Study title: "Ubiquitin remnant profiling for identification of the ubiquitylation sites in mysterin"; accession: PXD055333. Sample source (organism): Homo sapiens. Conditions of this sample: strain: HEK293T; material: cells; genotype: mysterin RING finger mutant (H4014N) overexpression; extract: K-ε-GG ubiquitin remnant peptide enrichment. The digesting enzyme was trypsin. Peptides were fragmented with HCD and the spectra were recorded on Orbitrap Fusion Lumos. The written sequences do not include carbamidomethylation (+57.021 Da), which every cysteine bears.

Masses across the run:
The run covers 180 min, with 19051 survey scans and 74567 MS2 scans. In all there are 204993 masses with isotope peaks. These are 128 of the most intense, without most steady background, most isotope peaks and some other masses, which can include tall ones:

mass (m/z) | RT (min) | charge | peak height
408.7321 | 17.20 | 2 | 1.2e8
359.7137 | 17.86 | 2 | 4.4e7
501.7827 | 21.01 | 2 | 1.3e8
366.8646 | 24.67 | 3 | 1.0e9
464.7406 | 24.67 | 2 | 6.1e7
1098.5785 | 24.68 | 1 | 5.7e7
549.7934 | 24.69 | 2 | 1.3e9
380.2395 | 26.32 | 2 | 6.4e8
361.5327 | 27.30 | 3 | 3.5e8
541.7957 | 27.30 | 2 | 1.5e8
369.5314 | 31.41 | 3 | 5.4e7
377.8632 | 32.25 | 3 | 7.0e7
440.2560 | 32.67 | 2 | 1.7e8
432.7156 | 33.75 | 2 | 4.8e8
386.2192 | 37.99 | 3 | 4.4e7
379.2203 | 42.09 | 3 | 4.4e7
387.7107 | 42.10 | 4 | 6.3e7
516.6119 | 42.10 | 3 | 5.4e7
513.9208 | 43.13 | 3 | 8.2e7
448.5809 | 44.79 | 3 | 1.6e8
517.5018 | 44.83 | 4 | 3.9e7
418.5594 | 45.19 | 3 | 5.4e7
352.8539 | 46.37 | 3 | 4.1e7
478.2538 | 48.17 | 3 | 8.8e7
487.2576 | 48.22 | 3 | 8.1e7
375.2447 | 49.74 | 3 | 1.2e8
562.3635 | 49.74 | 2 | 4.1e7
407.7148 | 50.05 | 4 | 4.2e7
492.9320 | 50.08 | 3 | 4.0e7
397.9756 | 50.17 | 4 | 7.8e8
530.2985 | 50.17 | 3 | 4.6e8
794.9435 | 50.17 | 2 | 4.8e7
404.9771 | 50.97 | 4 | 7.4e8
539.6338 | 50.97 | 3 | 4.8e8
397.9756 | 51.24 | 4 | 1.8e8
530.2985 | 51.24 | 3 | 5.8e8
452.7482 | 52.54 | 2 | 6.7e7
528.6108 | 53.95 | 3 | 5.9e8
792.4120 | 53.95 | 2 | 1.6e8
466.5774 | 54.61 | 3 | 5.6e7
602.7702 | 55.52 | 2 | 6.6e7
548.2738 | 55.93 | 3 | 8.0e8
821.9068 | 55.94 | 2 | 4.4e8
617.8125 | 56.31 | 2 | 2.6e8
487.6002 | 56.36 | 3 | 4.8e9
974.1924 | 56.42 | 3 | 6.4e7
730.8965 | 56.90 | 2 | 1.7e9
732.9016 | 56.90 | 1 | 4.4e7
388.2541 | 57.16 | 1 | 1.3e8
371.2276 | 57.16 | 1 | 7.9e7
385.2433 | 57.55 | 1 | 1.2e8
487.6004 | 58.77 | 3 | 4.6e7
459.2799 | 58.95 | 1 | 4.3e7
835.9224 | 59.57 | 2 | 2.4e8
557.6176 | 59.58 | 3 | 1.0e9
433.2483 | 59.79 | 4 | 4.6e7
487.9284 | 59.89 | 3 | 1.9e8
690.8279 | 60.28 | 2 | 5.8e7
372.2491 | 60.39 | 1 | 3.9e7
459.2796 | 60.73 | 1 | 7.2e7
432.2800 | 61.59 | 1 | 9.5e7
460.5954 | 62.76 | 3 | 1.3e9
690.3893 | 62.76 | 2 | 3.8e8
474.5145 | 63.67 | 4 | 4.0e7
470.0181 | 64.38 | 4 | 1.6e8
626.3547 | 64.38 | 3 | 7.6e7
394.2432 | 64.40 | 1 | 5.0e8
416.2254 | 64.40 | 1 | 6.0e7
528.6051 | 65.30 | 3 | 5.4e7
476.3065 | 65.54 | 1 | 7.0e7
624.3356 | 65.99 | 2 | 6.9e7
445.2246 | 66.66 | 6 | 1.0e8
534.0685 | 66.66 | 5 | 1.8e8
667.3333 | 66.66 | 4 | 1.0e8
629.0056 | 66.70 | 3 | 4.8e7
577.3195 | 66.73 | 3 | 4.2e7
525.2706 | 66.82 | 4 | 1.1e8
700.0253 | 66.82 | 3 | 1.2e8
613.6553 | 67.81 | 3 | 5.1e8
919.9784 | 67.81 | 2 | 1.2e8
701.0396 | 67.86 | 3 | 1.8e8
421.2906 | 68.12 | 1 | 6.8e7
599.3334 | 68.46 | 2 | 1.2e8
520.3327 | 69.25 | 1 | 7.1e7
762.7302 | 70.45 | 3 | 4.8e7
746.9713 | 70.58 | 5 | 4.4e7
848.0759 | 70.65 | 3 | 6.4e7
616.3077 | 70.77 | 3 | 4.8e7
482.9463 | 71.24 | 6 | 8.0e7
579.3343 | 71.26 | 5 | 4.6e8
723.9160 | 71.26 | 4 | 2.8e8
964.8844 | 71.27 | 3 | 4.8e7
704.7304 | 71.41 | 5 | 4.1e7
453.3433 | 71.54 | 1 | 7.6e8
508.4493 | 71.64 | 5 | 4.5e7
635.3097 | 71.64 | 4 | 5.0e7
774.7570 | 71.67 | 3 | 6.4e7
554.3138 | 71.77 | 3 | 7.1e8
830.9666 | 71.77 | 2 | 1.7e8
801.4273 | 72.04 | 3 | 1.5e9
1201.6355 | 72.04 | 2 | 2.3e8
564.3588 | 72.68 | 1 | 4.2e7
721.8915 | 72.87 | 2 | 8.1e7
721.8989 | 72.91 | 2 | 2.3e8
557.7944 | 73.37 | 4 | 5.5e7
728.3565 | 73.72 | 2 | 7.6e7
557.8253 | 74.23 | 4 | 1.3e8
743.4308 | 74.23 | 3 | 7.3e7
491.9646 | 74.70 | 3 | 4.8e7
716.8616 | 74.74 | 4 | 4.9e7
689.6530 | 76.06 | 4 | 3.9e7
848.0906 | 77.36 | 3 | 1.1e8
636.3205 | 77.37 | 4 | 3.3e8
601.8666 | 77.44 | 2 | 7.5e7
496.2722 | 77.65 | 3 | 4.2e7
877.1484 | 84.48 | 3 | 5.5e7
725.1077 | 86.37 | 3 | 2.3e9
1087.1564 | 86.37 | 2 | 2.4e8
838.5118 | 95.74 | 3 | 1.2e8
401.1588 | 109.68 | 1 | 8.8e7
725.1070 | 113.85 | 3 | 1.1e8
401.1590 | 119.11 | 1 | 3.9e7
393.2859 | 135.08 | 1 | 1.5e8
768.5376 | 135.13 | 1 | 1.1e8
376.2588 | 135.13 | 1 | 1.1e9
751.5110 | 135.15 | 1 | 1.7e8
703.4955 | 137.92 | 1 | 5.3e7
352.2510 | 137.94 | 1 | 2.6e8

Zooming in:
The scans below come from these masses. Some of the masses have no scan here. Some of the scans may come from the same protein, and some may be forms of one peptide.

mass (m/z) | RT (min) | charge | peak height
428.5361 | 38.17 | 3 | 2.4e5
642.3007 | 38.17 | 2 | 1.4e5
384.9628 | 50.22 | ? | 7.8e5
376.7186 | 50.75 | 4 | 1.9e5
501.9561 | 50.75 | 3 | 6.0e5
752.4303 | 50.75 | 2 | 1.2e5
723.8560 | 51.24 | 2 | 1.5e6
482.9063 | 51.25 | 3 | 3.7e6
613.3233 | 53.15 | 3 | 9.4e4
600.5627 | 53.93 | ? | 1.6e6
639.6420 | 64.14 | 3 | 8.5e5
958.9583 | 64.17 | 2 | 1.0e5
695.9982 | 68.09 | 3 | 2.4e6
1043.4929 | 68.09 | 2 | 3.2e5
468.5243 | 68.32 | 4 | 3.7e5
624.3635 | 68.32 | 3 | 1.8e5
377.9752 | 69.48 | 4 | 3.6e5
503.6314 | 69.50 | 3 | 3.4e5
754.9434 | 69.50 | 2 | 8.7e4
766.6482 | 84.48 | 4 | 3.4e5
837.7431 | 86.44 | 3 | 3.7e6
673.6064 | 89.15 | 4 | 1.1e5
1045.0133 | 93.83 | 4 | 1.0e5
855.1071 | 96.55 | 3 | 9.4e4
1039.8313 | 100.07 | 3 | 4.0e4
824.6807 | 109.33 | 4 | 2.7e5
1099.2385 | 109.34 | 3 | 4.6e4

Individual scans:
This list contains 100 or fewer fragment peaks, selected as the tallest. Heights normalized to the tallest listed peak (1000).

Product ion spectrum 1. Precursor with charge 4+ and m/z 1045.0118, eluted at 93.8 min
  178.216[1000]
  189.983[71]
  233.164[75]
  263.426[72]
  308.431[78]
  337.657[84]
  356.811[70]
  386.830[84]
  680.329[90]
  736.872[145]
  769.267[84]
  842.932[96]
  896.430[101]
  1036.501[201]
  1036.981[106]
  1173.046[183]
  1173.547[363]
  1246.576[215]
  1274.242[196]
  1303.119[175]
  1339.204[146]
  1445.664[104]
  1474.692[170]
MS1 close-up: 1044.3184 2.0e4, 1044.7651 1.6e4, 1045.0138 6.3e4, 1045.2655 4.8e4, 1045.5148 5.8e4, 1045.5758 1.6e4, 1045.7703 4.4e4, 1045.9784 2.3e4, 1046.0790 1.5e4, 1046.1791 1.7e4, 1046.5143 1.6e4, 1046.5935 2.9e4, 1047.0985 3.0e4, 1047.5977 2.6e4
Fragment annotation:
1474.692: y(13)
1036.501: y(19)^2
1173.046: y(22)^2 +GTD
1246.576: y(23)^2 +F
1303.119: y(24)^2 +L
680.329: b(11)^2
736.872: b(12)^2 +L
842.932: b(14)^2 +VL
1173.547: y(22)^2 M+1
Likeliest peptide: QVFAENK(+114.04)DEIALVLFGTDGTDNPLSGGDQYQNITVHR isolated at M+1
Confidence: 60%
Other candidates: none
Protein: X-ray repair cross-complementing protein 5 (XRCC5, P13010), if the peptide is right

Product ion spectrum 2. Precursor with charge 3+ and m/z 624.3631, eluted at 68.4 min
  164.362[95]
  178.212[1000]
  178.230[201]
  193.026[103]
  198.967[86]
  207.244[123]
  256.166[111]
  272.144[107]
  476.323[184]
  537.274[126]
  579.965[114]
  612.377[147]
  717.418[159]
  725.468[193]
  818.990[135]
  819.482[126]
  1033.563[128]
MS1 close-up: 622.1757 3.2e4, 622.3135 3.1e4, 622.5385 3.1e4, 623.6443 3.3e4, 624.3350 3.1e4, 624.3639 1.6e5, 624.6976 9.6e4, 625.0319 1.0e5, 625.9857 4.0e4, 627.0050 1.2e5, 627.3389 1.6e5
Fragment annotation:
612.377: y(5)
725.468: y(6) +I
476.323: y(8)^2 +II
818.990: y(13)^2
Likeliest peptide: FSK(+114.04)SQLDIIIHSLKK
Confidence: 90%
Other candidates: none
Protein: X-ray repair cross-complementing protein 5 (XRCC5, P13010)

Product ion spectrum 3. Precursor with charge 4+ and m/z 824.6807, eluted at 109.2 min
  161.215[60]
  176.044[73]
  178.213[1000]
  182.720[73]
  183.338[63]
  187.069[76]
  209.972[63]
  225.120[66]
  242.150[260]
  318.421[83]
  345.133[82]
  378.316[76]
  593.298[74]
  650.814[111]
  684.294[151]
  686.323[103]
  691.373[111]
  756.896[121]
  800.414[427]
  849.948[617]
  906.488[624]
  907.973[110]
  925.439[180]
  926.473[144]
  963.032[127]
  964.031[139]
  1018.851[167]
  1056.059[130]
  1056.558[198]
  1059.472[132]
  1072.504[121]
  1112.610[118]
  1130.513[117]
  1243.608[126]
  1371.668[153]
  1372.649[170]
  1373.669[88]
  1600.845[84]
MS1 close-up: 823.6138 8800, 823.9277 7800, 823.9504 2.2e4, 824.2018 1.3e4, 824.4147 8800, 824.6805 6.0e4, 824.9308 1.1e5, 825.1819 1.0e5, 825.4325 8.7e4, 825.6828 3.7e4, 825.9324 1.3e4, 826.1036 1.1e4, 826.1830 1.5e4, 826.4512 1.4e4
Fragment annotation:
691.373: y(11)^2
756.896: y(12)^2 +M
800.414: y(13)^2 +S
849.948: y(14)^2 +V
906.488: y(15)^2 +I
963.032: y(16)^2 +L
1056.059: y(18)^2 +DA
1112.610: y(19)^2 +L
1018.851: y(27)^3
242.150: b(2) +IQ
925.439: b(9)
1072.504: b(10) +F
1371.668: b(13) +LDA
225.120: b(2)-NH3
593.298: b(6)-H2O
1056.558: y(18)^2 M+1
Likeliest peptide: IQPGSQQADFLDALIVSMDVIQHETIGKK(+114.04)
Confidence: 65%
Other candidates: IQPGSQQADFLDALIVSMDVIQHETIGK(+114.04)K, probability 25%
Protein: X-ray repair cross-complementing protein 5 (XRCC5, P13010)

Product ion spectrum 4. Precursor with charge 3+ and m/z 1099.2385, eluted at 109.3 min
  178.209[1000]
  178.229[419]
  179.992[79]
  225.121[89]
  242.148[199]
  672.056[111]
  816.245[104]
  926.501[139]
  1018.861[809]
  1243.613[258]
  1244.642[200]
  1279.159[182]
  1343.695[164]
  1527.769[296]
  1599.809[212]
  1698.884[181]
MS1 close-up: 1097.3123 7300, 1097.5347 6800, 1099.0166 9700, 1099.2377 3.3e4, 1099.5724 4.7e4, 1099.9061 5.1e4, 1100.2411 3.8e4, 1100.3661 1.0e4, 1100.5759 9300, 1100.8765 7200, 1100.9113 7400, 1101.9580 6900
Fragment annotation:
926.501: y(7)
1599.809: y(13)
1698.884: y(14) +V
1279.159: y(22)^2
1527.769: y(27)^2
242.148: b(2) +IQ
225.121: b(2)-NH3
Likeliest peptide: IQPGSQQADFLDALIVSMDVIQHETIGK(+114.04)K
Confidence: 60%
Other candidates: none
Protein: X-ray repair cross-complementing protein 5 (XRCC5, P13010), if the peptide is right

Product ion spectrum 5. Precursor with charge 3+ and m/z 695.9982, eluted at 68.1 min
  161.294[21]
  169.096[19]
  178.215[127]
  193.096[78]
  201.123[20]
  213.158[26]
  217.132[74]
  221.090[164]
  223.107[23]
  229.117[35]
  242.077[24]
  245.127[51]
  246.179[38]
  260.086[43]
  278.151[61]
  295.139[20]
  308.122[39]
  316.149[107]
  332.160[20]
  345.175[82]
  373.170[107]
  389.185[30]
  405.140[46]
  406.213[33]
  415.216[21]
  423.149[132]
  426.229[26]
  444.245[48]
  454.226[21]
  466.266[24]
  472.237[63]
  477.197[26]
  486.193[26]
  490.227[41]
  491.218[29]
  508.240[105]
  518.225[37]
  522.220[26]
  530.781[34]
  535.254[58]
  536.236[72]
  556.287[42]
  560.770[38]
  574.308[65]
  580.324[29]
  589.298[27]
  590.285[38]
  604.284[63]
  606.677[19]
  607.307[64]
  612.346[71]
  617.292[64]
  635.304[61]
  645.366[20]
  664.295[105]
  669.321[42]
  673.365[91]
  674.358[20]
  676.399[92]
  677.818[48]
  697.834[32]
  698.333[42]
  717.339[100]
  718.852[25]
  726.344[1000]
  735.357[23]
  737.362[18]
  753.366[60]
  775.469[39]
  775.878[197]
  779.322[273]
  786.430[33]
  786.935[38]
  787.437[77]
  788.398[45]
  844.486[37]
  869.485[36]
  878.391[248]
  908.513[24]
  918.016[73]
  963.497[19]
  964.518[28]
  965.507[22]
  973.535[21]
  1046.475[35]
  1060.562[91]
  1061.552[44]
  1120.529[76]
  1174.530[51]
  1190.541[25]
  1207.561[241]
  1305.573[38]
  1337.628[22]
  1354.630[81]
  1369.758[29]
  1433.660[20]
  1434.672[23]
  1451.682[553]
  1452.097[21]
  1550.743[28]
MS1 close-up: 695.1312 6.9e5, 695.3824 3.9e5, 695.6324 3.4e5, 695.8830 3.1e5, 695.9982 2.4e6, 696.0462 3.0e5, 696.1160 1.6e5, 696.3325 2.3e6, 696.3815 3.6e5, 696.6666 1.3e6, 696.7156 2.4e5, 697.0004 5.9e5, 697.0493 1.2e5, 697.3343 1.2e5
Fragment annotation:
278.151: y(2) +MK
406.213: y(3) +Q
535.254: y(4) +E
664.295: y(5) +E
779.322: y(6) +D
878.391: y(7) +V
1120.529: y(8) +K(+114.04)
560.770: y(8)^2
1207.561: y(9) +S
604.284: y(9)^2
1354.630: y(10) +F
677.818: y(10)^2
1451.682: y(11) +P
726.344: y(11)^2
1550.743: y(12) +V
775.878: y(12)^2
221.090: b(2) +YG
308.122: b(3) +S
423.149: b(4) +D
536.236: b(5) +I
635.304: b(6) +V
389.185: y(3)-NH3
1190.541: y(9)-NH3
1433.660: y(11)-H2O
717.339: y(11)-H2O^2
405.140: b(4)-H2O
518.225: b(5)-H2O
617.292: b(6)-H2O
193.096: a(2)
508.240: a(5)
607.307: a(6)
201.123: int(DI-CO)
213.158: int(IV)
217.132: int(PF-CO)
229.117: int(DI)
242.077: int(GSD-H2O)
245.127: int(PF)
260.086: int(GSD)
316.149: int(SDI)
332.160: int(PFS)
373.170: int(GSDI)
415.216: int(SDIV)
673.365: int(PFSK(+114.04)V)
788.398: int(PFSK(+114.04)VD)
1434.672: y(11)-H2O M+1
Likeliest peptide: YGSDIVPFSK(+114.04)VDEEQMK
Confidence: 99%
Other candidates: none
Protein: X-ray repair cross-complementing protein 5 (XRCC5, P13010)

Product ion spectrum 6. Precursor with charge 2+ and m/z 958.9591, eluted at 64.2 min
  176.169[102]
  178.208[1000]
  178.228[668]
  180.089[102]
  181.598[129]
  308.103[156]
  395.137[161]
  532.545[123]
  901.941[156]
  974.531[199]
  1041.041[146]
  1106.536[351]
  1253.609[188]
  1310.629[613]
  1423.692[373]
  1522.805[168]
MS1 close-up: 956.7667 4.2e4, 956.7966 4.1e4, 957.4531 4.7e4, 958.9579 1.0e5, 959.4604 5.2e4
Fragment annotation:
1106.536: y(8)
1253.609: y(9) +F
1310.629: y(10) +G
1423.692: y(11) +L
1522.805: y(12) +V
308.103: b(2) +CF
395.137: b(3) +S
Likeliest peptide: CFSVLGFCK(+114.04)SSQVQR
Confidence: 90%
Other candidates: none
Protein: X-ray repair cross-complementing protein 5 (XRCC5, P13010)

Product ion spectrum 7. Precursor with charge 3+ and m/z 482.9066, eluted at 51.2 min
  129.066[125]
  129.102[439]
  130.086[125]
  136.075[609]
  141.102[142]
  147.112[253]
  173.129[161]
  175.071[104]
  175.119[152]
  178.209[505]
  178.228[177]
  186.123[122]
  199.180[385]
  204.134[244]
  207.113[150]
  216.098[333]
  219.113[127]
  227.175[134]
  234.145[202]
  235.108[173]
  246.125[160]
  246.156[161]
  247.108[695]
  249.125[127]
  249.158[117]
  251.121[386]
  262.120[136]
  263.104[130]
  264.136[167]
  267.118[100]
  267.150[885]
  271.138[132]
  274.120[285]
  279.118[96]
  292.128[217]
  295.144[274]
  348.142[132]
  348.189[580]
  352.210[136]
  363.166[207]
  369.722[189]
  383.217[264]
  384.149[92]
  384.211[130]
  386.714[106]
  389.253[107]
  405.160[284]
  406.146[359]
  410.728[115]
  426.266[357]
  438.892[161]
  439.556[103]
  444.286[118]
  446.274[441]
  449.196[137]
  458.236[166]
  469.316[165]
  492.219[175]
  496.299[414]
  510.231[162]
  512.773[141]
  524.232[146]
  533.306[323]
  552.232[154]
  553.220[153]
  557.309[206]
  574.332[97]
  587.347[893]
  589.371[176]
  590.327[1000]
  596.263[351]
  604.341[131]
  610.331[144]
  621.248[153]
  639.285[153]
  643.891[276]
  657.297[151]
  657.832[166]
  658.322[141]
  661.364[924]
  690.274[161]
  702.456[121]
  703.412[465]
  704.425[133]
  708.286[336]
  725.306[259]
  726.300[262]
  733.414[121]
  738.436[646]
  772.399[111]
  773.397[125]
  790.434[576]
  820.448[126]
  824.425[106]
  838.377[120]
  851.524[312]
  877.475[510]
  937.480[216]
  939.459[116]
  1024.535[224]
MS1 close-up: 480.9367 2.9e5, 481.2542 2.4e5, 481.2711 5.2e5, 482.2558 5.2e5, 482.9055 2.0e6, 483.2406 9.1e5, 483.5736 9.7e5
Fragment annotation:
147.112: y(1) +K
234.145: y(2) +S
348.189: y(3) +N
590.327: y(4) +K(+114.04)
703.412: y(5) +L
352.210: y(5)^2
790.434: y(6) +S
877.475: y(7) +S
1024.535: y(8) +F
512.773: y(8)^2
292.128: b(2) +QY
129.102: y(1)-H2O
130.086: y(1)-NH3
386.714: y(6)-H2O^2
274.120: b(2)-H2O
405.160: b(3)-H2O
406.146: b(3)-NH3
552.232: b(4)-H2O
553.220: b(4)-NH3
726.300: b(6)-H2O
264.136: a(2)
557.309: int(SLK(+114.04)N)
136.075: imm Y
Likeliest peptide: QYMFSSLK(+114.04)NSK
Confidence: 99%
Other candidates: none
Protein: X-ray repair cross-complementing protein 5 (XRCC5, P13010)

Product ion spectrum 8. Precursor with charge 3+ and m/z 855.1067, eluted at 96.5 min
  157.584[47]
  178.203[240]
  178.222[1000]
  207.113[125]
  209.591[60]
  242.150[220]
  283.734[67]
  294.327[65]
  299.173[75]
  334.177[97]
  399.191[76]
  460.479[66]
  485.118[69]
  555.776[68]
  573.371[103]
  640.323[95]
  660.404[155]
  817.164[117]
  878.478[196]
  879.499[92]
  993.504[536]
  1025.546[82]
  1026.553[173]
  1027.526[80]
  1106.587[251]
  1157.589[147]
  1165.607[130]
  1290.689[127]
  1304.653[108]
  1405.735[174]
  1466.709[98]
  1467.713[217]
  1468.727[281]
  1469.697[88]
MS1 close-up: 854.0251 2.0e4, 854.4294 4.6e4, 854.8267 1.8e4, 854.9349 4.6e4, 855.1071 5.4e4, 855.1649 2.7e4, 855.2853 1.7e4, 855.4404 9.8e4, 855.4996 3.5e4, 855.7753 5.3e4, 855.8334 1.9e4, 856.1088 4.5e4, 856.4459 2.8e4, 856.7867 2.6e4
Fragment annotation:
573.371: y(4)
660.404: y(5) +S
878.478: y(7) +SM
993.504: y(8) +D
1106.587: y(9) +I
1405.735: y(12) +DAL
207.113: a(2)
299.173: int(LNA)
Likeliest peptide: YAPTEAQLNAVDALIDSMSLAK(+114.04)K
Confidence: 75%
Other candidates: YAPTEAQLNAVDALIDSMSLAKK(+114.04), probability 15%
Protein: X-ray repair cross-complementing protein 5 (XRCC5, P13010)

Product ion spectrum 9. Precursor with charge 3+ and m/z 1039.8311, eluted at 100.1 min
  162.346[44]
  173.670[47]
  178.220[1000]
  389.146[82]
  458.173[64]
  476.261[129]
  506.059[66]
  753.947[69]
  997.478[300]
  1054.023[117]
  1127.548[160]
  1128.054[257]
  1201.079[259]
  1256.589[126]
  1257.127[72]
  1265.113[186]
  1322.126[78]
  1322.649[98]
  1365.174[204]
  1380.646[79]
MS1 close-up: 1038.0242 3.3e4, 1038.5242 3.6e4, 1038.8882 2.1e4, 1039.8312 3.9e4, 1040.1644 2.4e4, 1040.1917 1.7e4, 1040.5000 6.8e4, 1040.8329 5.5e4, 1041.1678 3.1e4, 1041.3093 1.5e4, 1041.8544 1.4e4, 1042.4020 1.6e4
Fragment annotation:
476.261: y(4)
997.478: y(19)^2
1054.023: y(20)^2 +L
1127.548: y(21)^2 +F
1201.079: y(22)^2 +F
1265.113: y(23)^2 +Q
1365.174: y(25)^2 +SL
389.146: b(3) +CDI
1256.589: y(23)-NH3^2
458.173: b(4)-H2O
1128.054: y(21)^2 M+1
Likeliest peptide: CDISLQFFLPFSLGKEDGSGDRGDGPFR
Confidence: 90%
Other candidates: none
Protein: X-ray repair cross-complementing protein 5 (XRCC5, P13010)

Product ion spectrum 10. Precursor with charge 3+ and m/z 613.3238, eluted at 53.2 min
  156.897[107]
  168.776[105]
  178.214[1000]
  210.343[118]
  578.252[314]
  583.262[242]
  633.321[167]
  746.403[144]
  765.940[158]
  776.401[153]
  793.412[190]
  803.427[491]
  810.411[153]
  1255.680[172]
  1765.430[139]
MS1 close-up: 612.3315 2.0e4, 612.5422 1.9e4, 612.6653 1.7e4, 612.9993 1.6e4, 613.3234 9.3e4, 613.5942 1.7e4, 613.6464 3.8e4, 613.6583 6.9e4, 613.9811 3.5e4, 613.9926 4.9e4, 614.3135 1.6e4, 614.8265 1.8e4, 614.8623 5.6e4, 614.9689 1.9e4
Fragment annotation:
633.321: y(5)
746.403: y(6) +I
803.427: y(7) +G
583.262: b(6)
Likeliest peptide: GHGPSFPLK(+114.04)GITEQQK
Confidence: 90%
Other candidates: none
Protein: X-ray repair cross-complementing protein 5 (XRCC5, P13010)

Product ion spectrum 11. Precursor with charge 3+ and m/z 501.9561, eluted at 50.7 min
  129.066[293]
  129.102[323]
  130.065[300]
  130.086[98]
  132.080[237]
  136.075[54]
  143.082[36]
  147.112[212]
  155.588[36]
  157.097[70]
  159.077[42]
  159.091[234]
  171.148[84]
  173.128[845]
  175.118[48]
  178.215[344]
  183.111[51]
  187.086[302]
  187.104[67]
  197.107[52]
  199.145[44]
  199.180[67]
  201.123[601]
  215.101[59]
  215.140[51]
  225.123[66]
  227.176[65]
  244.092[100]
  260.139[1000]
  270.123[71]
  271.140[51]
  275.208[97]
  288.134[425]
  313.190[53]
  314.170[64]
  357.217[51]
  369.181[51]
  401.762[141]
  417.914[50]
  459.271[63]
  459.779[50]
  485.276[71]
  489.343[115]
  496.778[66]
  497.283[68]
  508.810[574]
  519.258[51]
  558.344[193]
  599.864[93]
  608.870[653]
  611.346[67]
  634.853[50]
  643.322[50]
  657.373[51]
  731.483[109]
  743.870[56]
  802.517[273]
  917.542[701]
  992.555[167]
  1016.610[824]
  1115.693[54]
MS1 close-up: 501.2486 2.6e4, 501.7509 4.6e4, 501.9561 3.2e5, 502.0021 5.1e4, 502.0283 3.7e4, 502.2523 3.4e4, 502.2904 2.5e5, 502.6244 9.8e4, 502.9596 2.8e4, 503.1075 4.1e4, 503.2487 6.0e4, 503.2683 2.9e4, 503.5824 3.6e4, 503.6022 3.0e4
Fragment annotation:
147.112: y(1) +K
275.208: y(2) +K
489.343: y(4) +TL
731.483: y(5) +K(+114.04)
802.517: y(6) +A
401.762: y(6)^2
917.542: y(7) +D
459.271: y(7)^2
1016.610: y(8) +V
508.810: y(8)^2
1115.693: y(9) +V
558.344: y(9)^2
608.870: y(10)^2 +T
288.134: b(2) +TW
129.102: y(1)-H2O
130.086: y(1)-NH3
599.864: y(10)-H2O^2
270.123: b(2)-H2O
260.139: a(2)
171.148: int(VV-CO)
173.128: int(TV-CO)
183.111: int(TV-H2O)
199.145: int(VV)
201.123: int(TV)
215.101: int(VD)
215.140: int(TL)
314.170: int(VVD)
159.091: imm W
Likeliest peptide: TWTVVDAK(+114.04)TLKK
Confidence: 99%
Other candidates: none
Protein: X-ray repair cross-complementing protein 5 (XRCC5, P13010)

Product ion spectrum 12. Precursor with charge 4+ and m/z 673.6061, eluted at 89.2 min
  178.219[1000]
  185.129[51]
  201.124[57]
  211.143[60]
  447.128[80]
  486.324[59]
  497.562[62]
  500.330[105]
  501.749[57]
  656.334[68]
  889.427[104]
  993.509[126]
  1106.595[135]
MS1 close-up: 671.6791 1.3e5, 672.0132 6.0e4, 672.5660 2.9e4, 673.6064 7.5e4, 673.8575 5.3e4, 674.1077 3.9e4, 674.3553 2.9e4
Fragment annotation:
993.509: y(8)
1106.595: y(9) +I
889.427: b(8)
Likeliest peptide: KYAPTEAQLNAVDALIDSMSLAK(+114.04)K
Confidence: 55%
Other candidates: none
Protein: X-ray repair cross-complementing protein 5 (XRCC5, P13010), if the peptide is right

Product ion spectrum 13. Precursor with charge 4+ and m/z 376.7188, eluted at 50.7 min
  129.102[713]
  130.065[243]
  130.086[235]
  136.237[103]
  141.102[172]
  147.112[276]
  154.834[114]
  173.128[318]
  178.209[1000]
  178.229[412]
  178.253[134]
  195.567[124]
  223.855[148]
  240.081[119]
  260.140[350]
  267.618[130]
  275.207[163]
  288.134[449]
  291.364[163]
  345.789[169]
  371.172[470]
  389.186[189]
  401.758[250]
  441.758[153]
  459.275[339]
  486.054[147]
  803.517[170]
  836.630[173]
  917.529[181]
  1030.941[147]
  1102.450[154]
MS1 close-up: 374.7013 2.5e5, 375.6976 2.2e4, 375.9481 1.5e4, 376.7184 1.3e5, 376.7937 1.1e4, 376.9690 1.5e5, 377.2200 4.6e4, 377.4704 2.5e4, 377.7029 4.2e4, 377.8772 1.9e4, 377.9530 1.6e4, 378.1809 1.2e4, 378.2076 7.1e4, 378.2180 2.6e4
The same neutral mass as scan 11, in a different charge state and at about the same time. Shared peaks include scan 11's b(2), y(1), y(2), y(6)^2, y(7) and y(7)^2.
Fragment annotation:
147.112: y(1) +K
275.207: y(2) +K
401.758: y(6)^2
917.529: y(7) +D
459.275: y(7)^2
288.134: b(2) +TW
389.186: b(3) +T
129.102: y(1)-H2O
130.086: y(1)-NH3
371.172: b(3)-H2O
260.140: a(2)
Likeliest peptide: TWTVVDAK(+114.04)TLKK
Confidence: 95%
Other candidates: none
Protein: X-ray repair cross-complementing protein 5 (XRCC5, P13010)

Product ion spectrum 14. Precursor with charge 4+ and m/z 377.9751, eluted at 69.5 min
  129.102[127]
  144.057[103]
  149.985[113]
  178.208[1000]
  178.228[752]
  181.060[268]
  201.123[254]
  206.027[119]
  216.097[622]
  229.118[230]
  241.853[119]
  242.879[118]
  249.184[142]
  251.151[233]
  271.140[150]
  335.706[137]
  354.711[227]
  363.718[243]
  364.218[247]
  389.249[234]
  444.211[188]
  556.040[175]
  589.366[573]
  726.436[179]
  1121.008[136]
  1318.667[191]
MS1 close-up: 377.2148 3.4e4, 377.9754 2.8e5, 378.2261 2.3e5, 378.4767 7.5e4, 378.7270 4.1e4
Fragment annotation:
389.249: y(2) +K(+114.04)K
589.366: y(4) +SL
726.436: y(5) +H
363.718: y(5)^2
216.097: b(2) +SQ
444.211: b(4) +LD
129.102: y(1)-H2O
354.711: y(5)-H2O^2
Likeliest peptide: SQLDIIIHSLK(+114.04)K
Confidence: 90%
Other candidates: none
Protein: X-ray repair cross-complementing protein 5 (XRCC5, P13010)

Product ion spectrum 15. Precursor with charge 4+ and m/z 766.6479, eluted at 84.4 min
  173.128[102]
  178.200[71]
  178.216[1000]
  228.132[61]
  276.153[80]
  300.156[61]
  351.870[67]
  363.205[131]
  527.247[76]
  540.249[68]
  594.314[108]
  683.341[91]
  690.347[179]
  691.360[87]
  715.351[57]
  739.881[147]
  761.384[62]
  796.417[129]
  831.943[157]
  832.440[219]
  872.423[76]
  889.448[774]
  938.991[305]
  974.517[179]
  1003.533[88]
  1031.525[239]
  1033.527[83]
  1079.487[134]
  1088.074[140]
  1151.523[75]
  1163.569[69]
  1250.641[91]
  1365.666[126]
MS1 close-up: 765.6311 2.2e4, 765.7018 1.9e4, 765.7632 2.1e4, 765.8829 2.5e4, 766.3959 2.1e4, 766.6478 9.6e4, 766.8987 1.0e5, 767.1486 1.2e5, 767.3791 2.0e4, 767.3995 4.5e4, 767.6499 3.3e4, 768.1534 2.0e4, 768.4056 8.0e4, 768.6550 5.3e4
Fragment annotation:
276.153: y(2) +EK
832.440: y(6)
1250.641: y(10)
1365.666: y(11) +D
683.341: y(11)^2
739.881: y(12)^2 +I
796.417: y(13)^2 +L
831.943: y(14)^2 +A
938.991: y(16)^2 +VD
974.517: y(17)^2 +A
1031.525: y(18)^2 +N
1088.074: y(19)^2 +L
363.205: b(3) +KYA
690.347: b(6) +PTE
761.384: b(7) +A
889.448: b(8) +Q
594.314: b(11)^2 +LNA
872.423: b(8)-NH3
300.156: int(DAL)
527.247: int(PTEAQ)
Likeliest peptide: KYAPTEAQLNAVDALIDSMSLAK(+114.04)KDEK
Confidence: 50%
Other candidates: KYAPTEAQLNAVDALIDSMSLAKK(+114.04)DEK, probability 45%
Protein: X-ray repair cross-complementing protein 5 (XRCC5, P13010)

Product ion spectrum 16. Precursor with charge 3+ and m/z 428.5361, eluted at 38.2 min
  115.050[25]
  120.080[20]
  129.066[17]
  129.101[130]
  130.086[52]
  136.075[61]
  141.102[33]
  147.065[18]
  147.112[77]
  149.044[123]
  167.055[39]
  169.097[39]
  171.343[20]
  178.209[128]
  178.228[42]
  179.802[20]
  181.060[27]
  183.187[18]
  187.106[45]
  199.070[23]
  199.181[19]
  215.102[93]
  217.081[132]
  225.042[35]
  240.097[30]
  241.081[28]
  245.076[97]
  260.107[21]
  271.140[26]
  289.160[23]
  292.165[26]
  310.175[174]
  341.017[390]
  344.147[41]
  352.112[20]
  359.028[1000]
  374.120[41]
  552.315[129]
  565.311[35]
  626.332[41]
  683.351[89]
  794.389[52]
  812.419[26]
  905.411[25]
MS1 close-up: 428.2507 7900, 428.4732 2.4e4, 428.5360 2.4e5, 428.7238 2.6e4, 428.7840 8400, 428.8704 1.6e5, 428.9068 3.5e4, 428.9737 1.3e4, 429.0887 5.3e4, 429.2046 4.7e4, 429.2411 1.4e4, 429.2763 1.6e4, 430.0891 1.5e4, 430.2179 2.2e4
Fragment annotation:
147.112: y(1) +K
310.175: y(2) +Y
552.315: y(3) +K(+114.04)
683.351: y(4) +M
215.102: b(2) +VD
344.147: b(3) +E
129.101: y(1)-H2O
130.086: y(1)-NH3
292.165: y(2)-H2O
794.389: y(5)-NH3
187.106: a(2)
374.120: int(DEE)
136.075: imm Y
Likeliest peptide: VDEEQMK(+114.04)YK
Confidence: 99%
Other candidates: none
Protein: X-ray repair cross-complementing protein 5 (XRCC5, P13010)

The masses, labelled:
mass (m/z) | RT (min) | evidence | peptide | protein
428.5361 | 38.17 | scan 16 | VDEEQMK(+114.04)YK | XRCC5
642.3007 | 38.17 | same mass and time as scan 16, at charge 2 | VDEEQMK(+114.04)YK | XRCC5
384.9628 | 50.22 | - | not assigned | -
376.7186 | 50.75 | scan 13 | TWTVVDAK(+114.04)TLKK | XRCC5
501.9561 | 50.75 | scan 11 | TWTVVDAK(+114.04)TLKK | XRCC5
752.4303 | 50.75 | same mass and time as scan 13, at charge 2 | TWTVVDAK(+114.04)TLKK | XRCC5
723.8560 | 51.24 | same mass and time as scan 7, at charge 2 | QYMFSSLK(+114.04)NSK | XRCC5
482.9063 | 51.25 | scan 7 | QYMFSSLK(+114.04)NSK | XRCC5
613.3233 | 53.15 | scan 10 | GHGPSFPLK(+114.04)GITEQQK | XRCC5
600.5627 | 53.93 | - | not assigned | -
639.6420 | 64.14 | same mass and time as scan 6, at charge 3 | CFSVLGFCK(+114.04)SSQVQR | XRCC5
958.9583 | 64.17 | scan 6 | CFSVLGFCK(+114.04)SSQVQR | XRCC5
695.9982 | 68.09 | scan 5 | YGSDIVPFSK(+114.04)VDEEQMK | XRCC5
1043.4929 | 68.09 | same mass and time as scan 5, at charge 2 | YGSDIVPFSK(+114.04)VDEEQMK | XRCC5
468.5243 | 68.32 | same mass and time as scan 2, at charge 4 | FSK(+114.04)SQLDIIIHSLKK | XRCC5
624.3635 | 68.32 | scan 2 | FSK(+114.04)SQLDIIIHSLKK | XRCC5
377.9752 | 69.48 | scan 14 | SQLDIIIHSLK(+114.04)K | XRCC5
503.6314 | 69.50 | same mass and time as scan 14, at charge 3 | SQLDIIIHSLK(+114.04)K | XRCC5
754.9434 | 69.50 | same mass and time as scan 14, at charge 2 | SQLDIIIHSLK(+114.04)K | XRCC5
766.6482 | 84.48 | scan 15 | KYAPTEAQLNAVDALIDSMSLAK(+114.04)KDEK (site uncertain) | XRCC5
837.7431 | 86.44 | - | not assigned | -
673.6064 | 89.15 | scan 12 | KYAPTEAQLNAVDALIDSMSLAK(+114.04)K (uncertain) | XRCC5, if the peptide is right
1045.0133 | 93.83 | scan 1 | QVFAENK(+114.04)DEIALVLFGTDGTDNPLSGGDQYQNITVHR isolated at M+1 (uncertain) | XRCC5, if the peptide is right
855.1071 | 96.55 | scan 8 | YAPTEAQLNAVDALIDSMSLAK(+114.04)K (site uncertain) | XRCC5
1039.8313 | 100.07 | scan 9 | CDISLQFFLPFSLGKEDGSGDRGDGPFR | XRCC5
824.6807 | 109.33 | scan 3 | IQPGSQQADFLDALIVSMDVIQHETIGKK(+114.04) (site uncertain) | XRCC5
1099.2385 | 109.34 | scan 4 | IQPGSQQADFLDALIVSMDVIQHETIGK(+114.04)K (uncertain) | XRCC5, if the peptide is right

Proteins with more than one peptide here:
- Scans 2, 3, 5, 6, 7, 8, 9, 10, 11, 13, 14, 15 and 16: 12 peptides of X-ray repair cross-complementing protein 5 (XRCC5, P13010). These scans cover residues 98-126, 142-184, 187-202, 275-286, 316-334, 339-353 and 432-469 of its 732 residues. Scans 1, 4 and 12 may belong here too.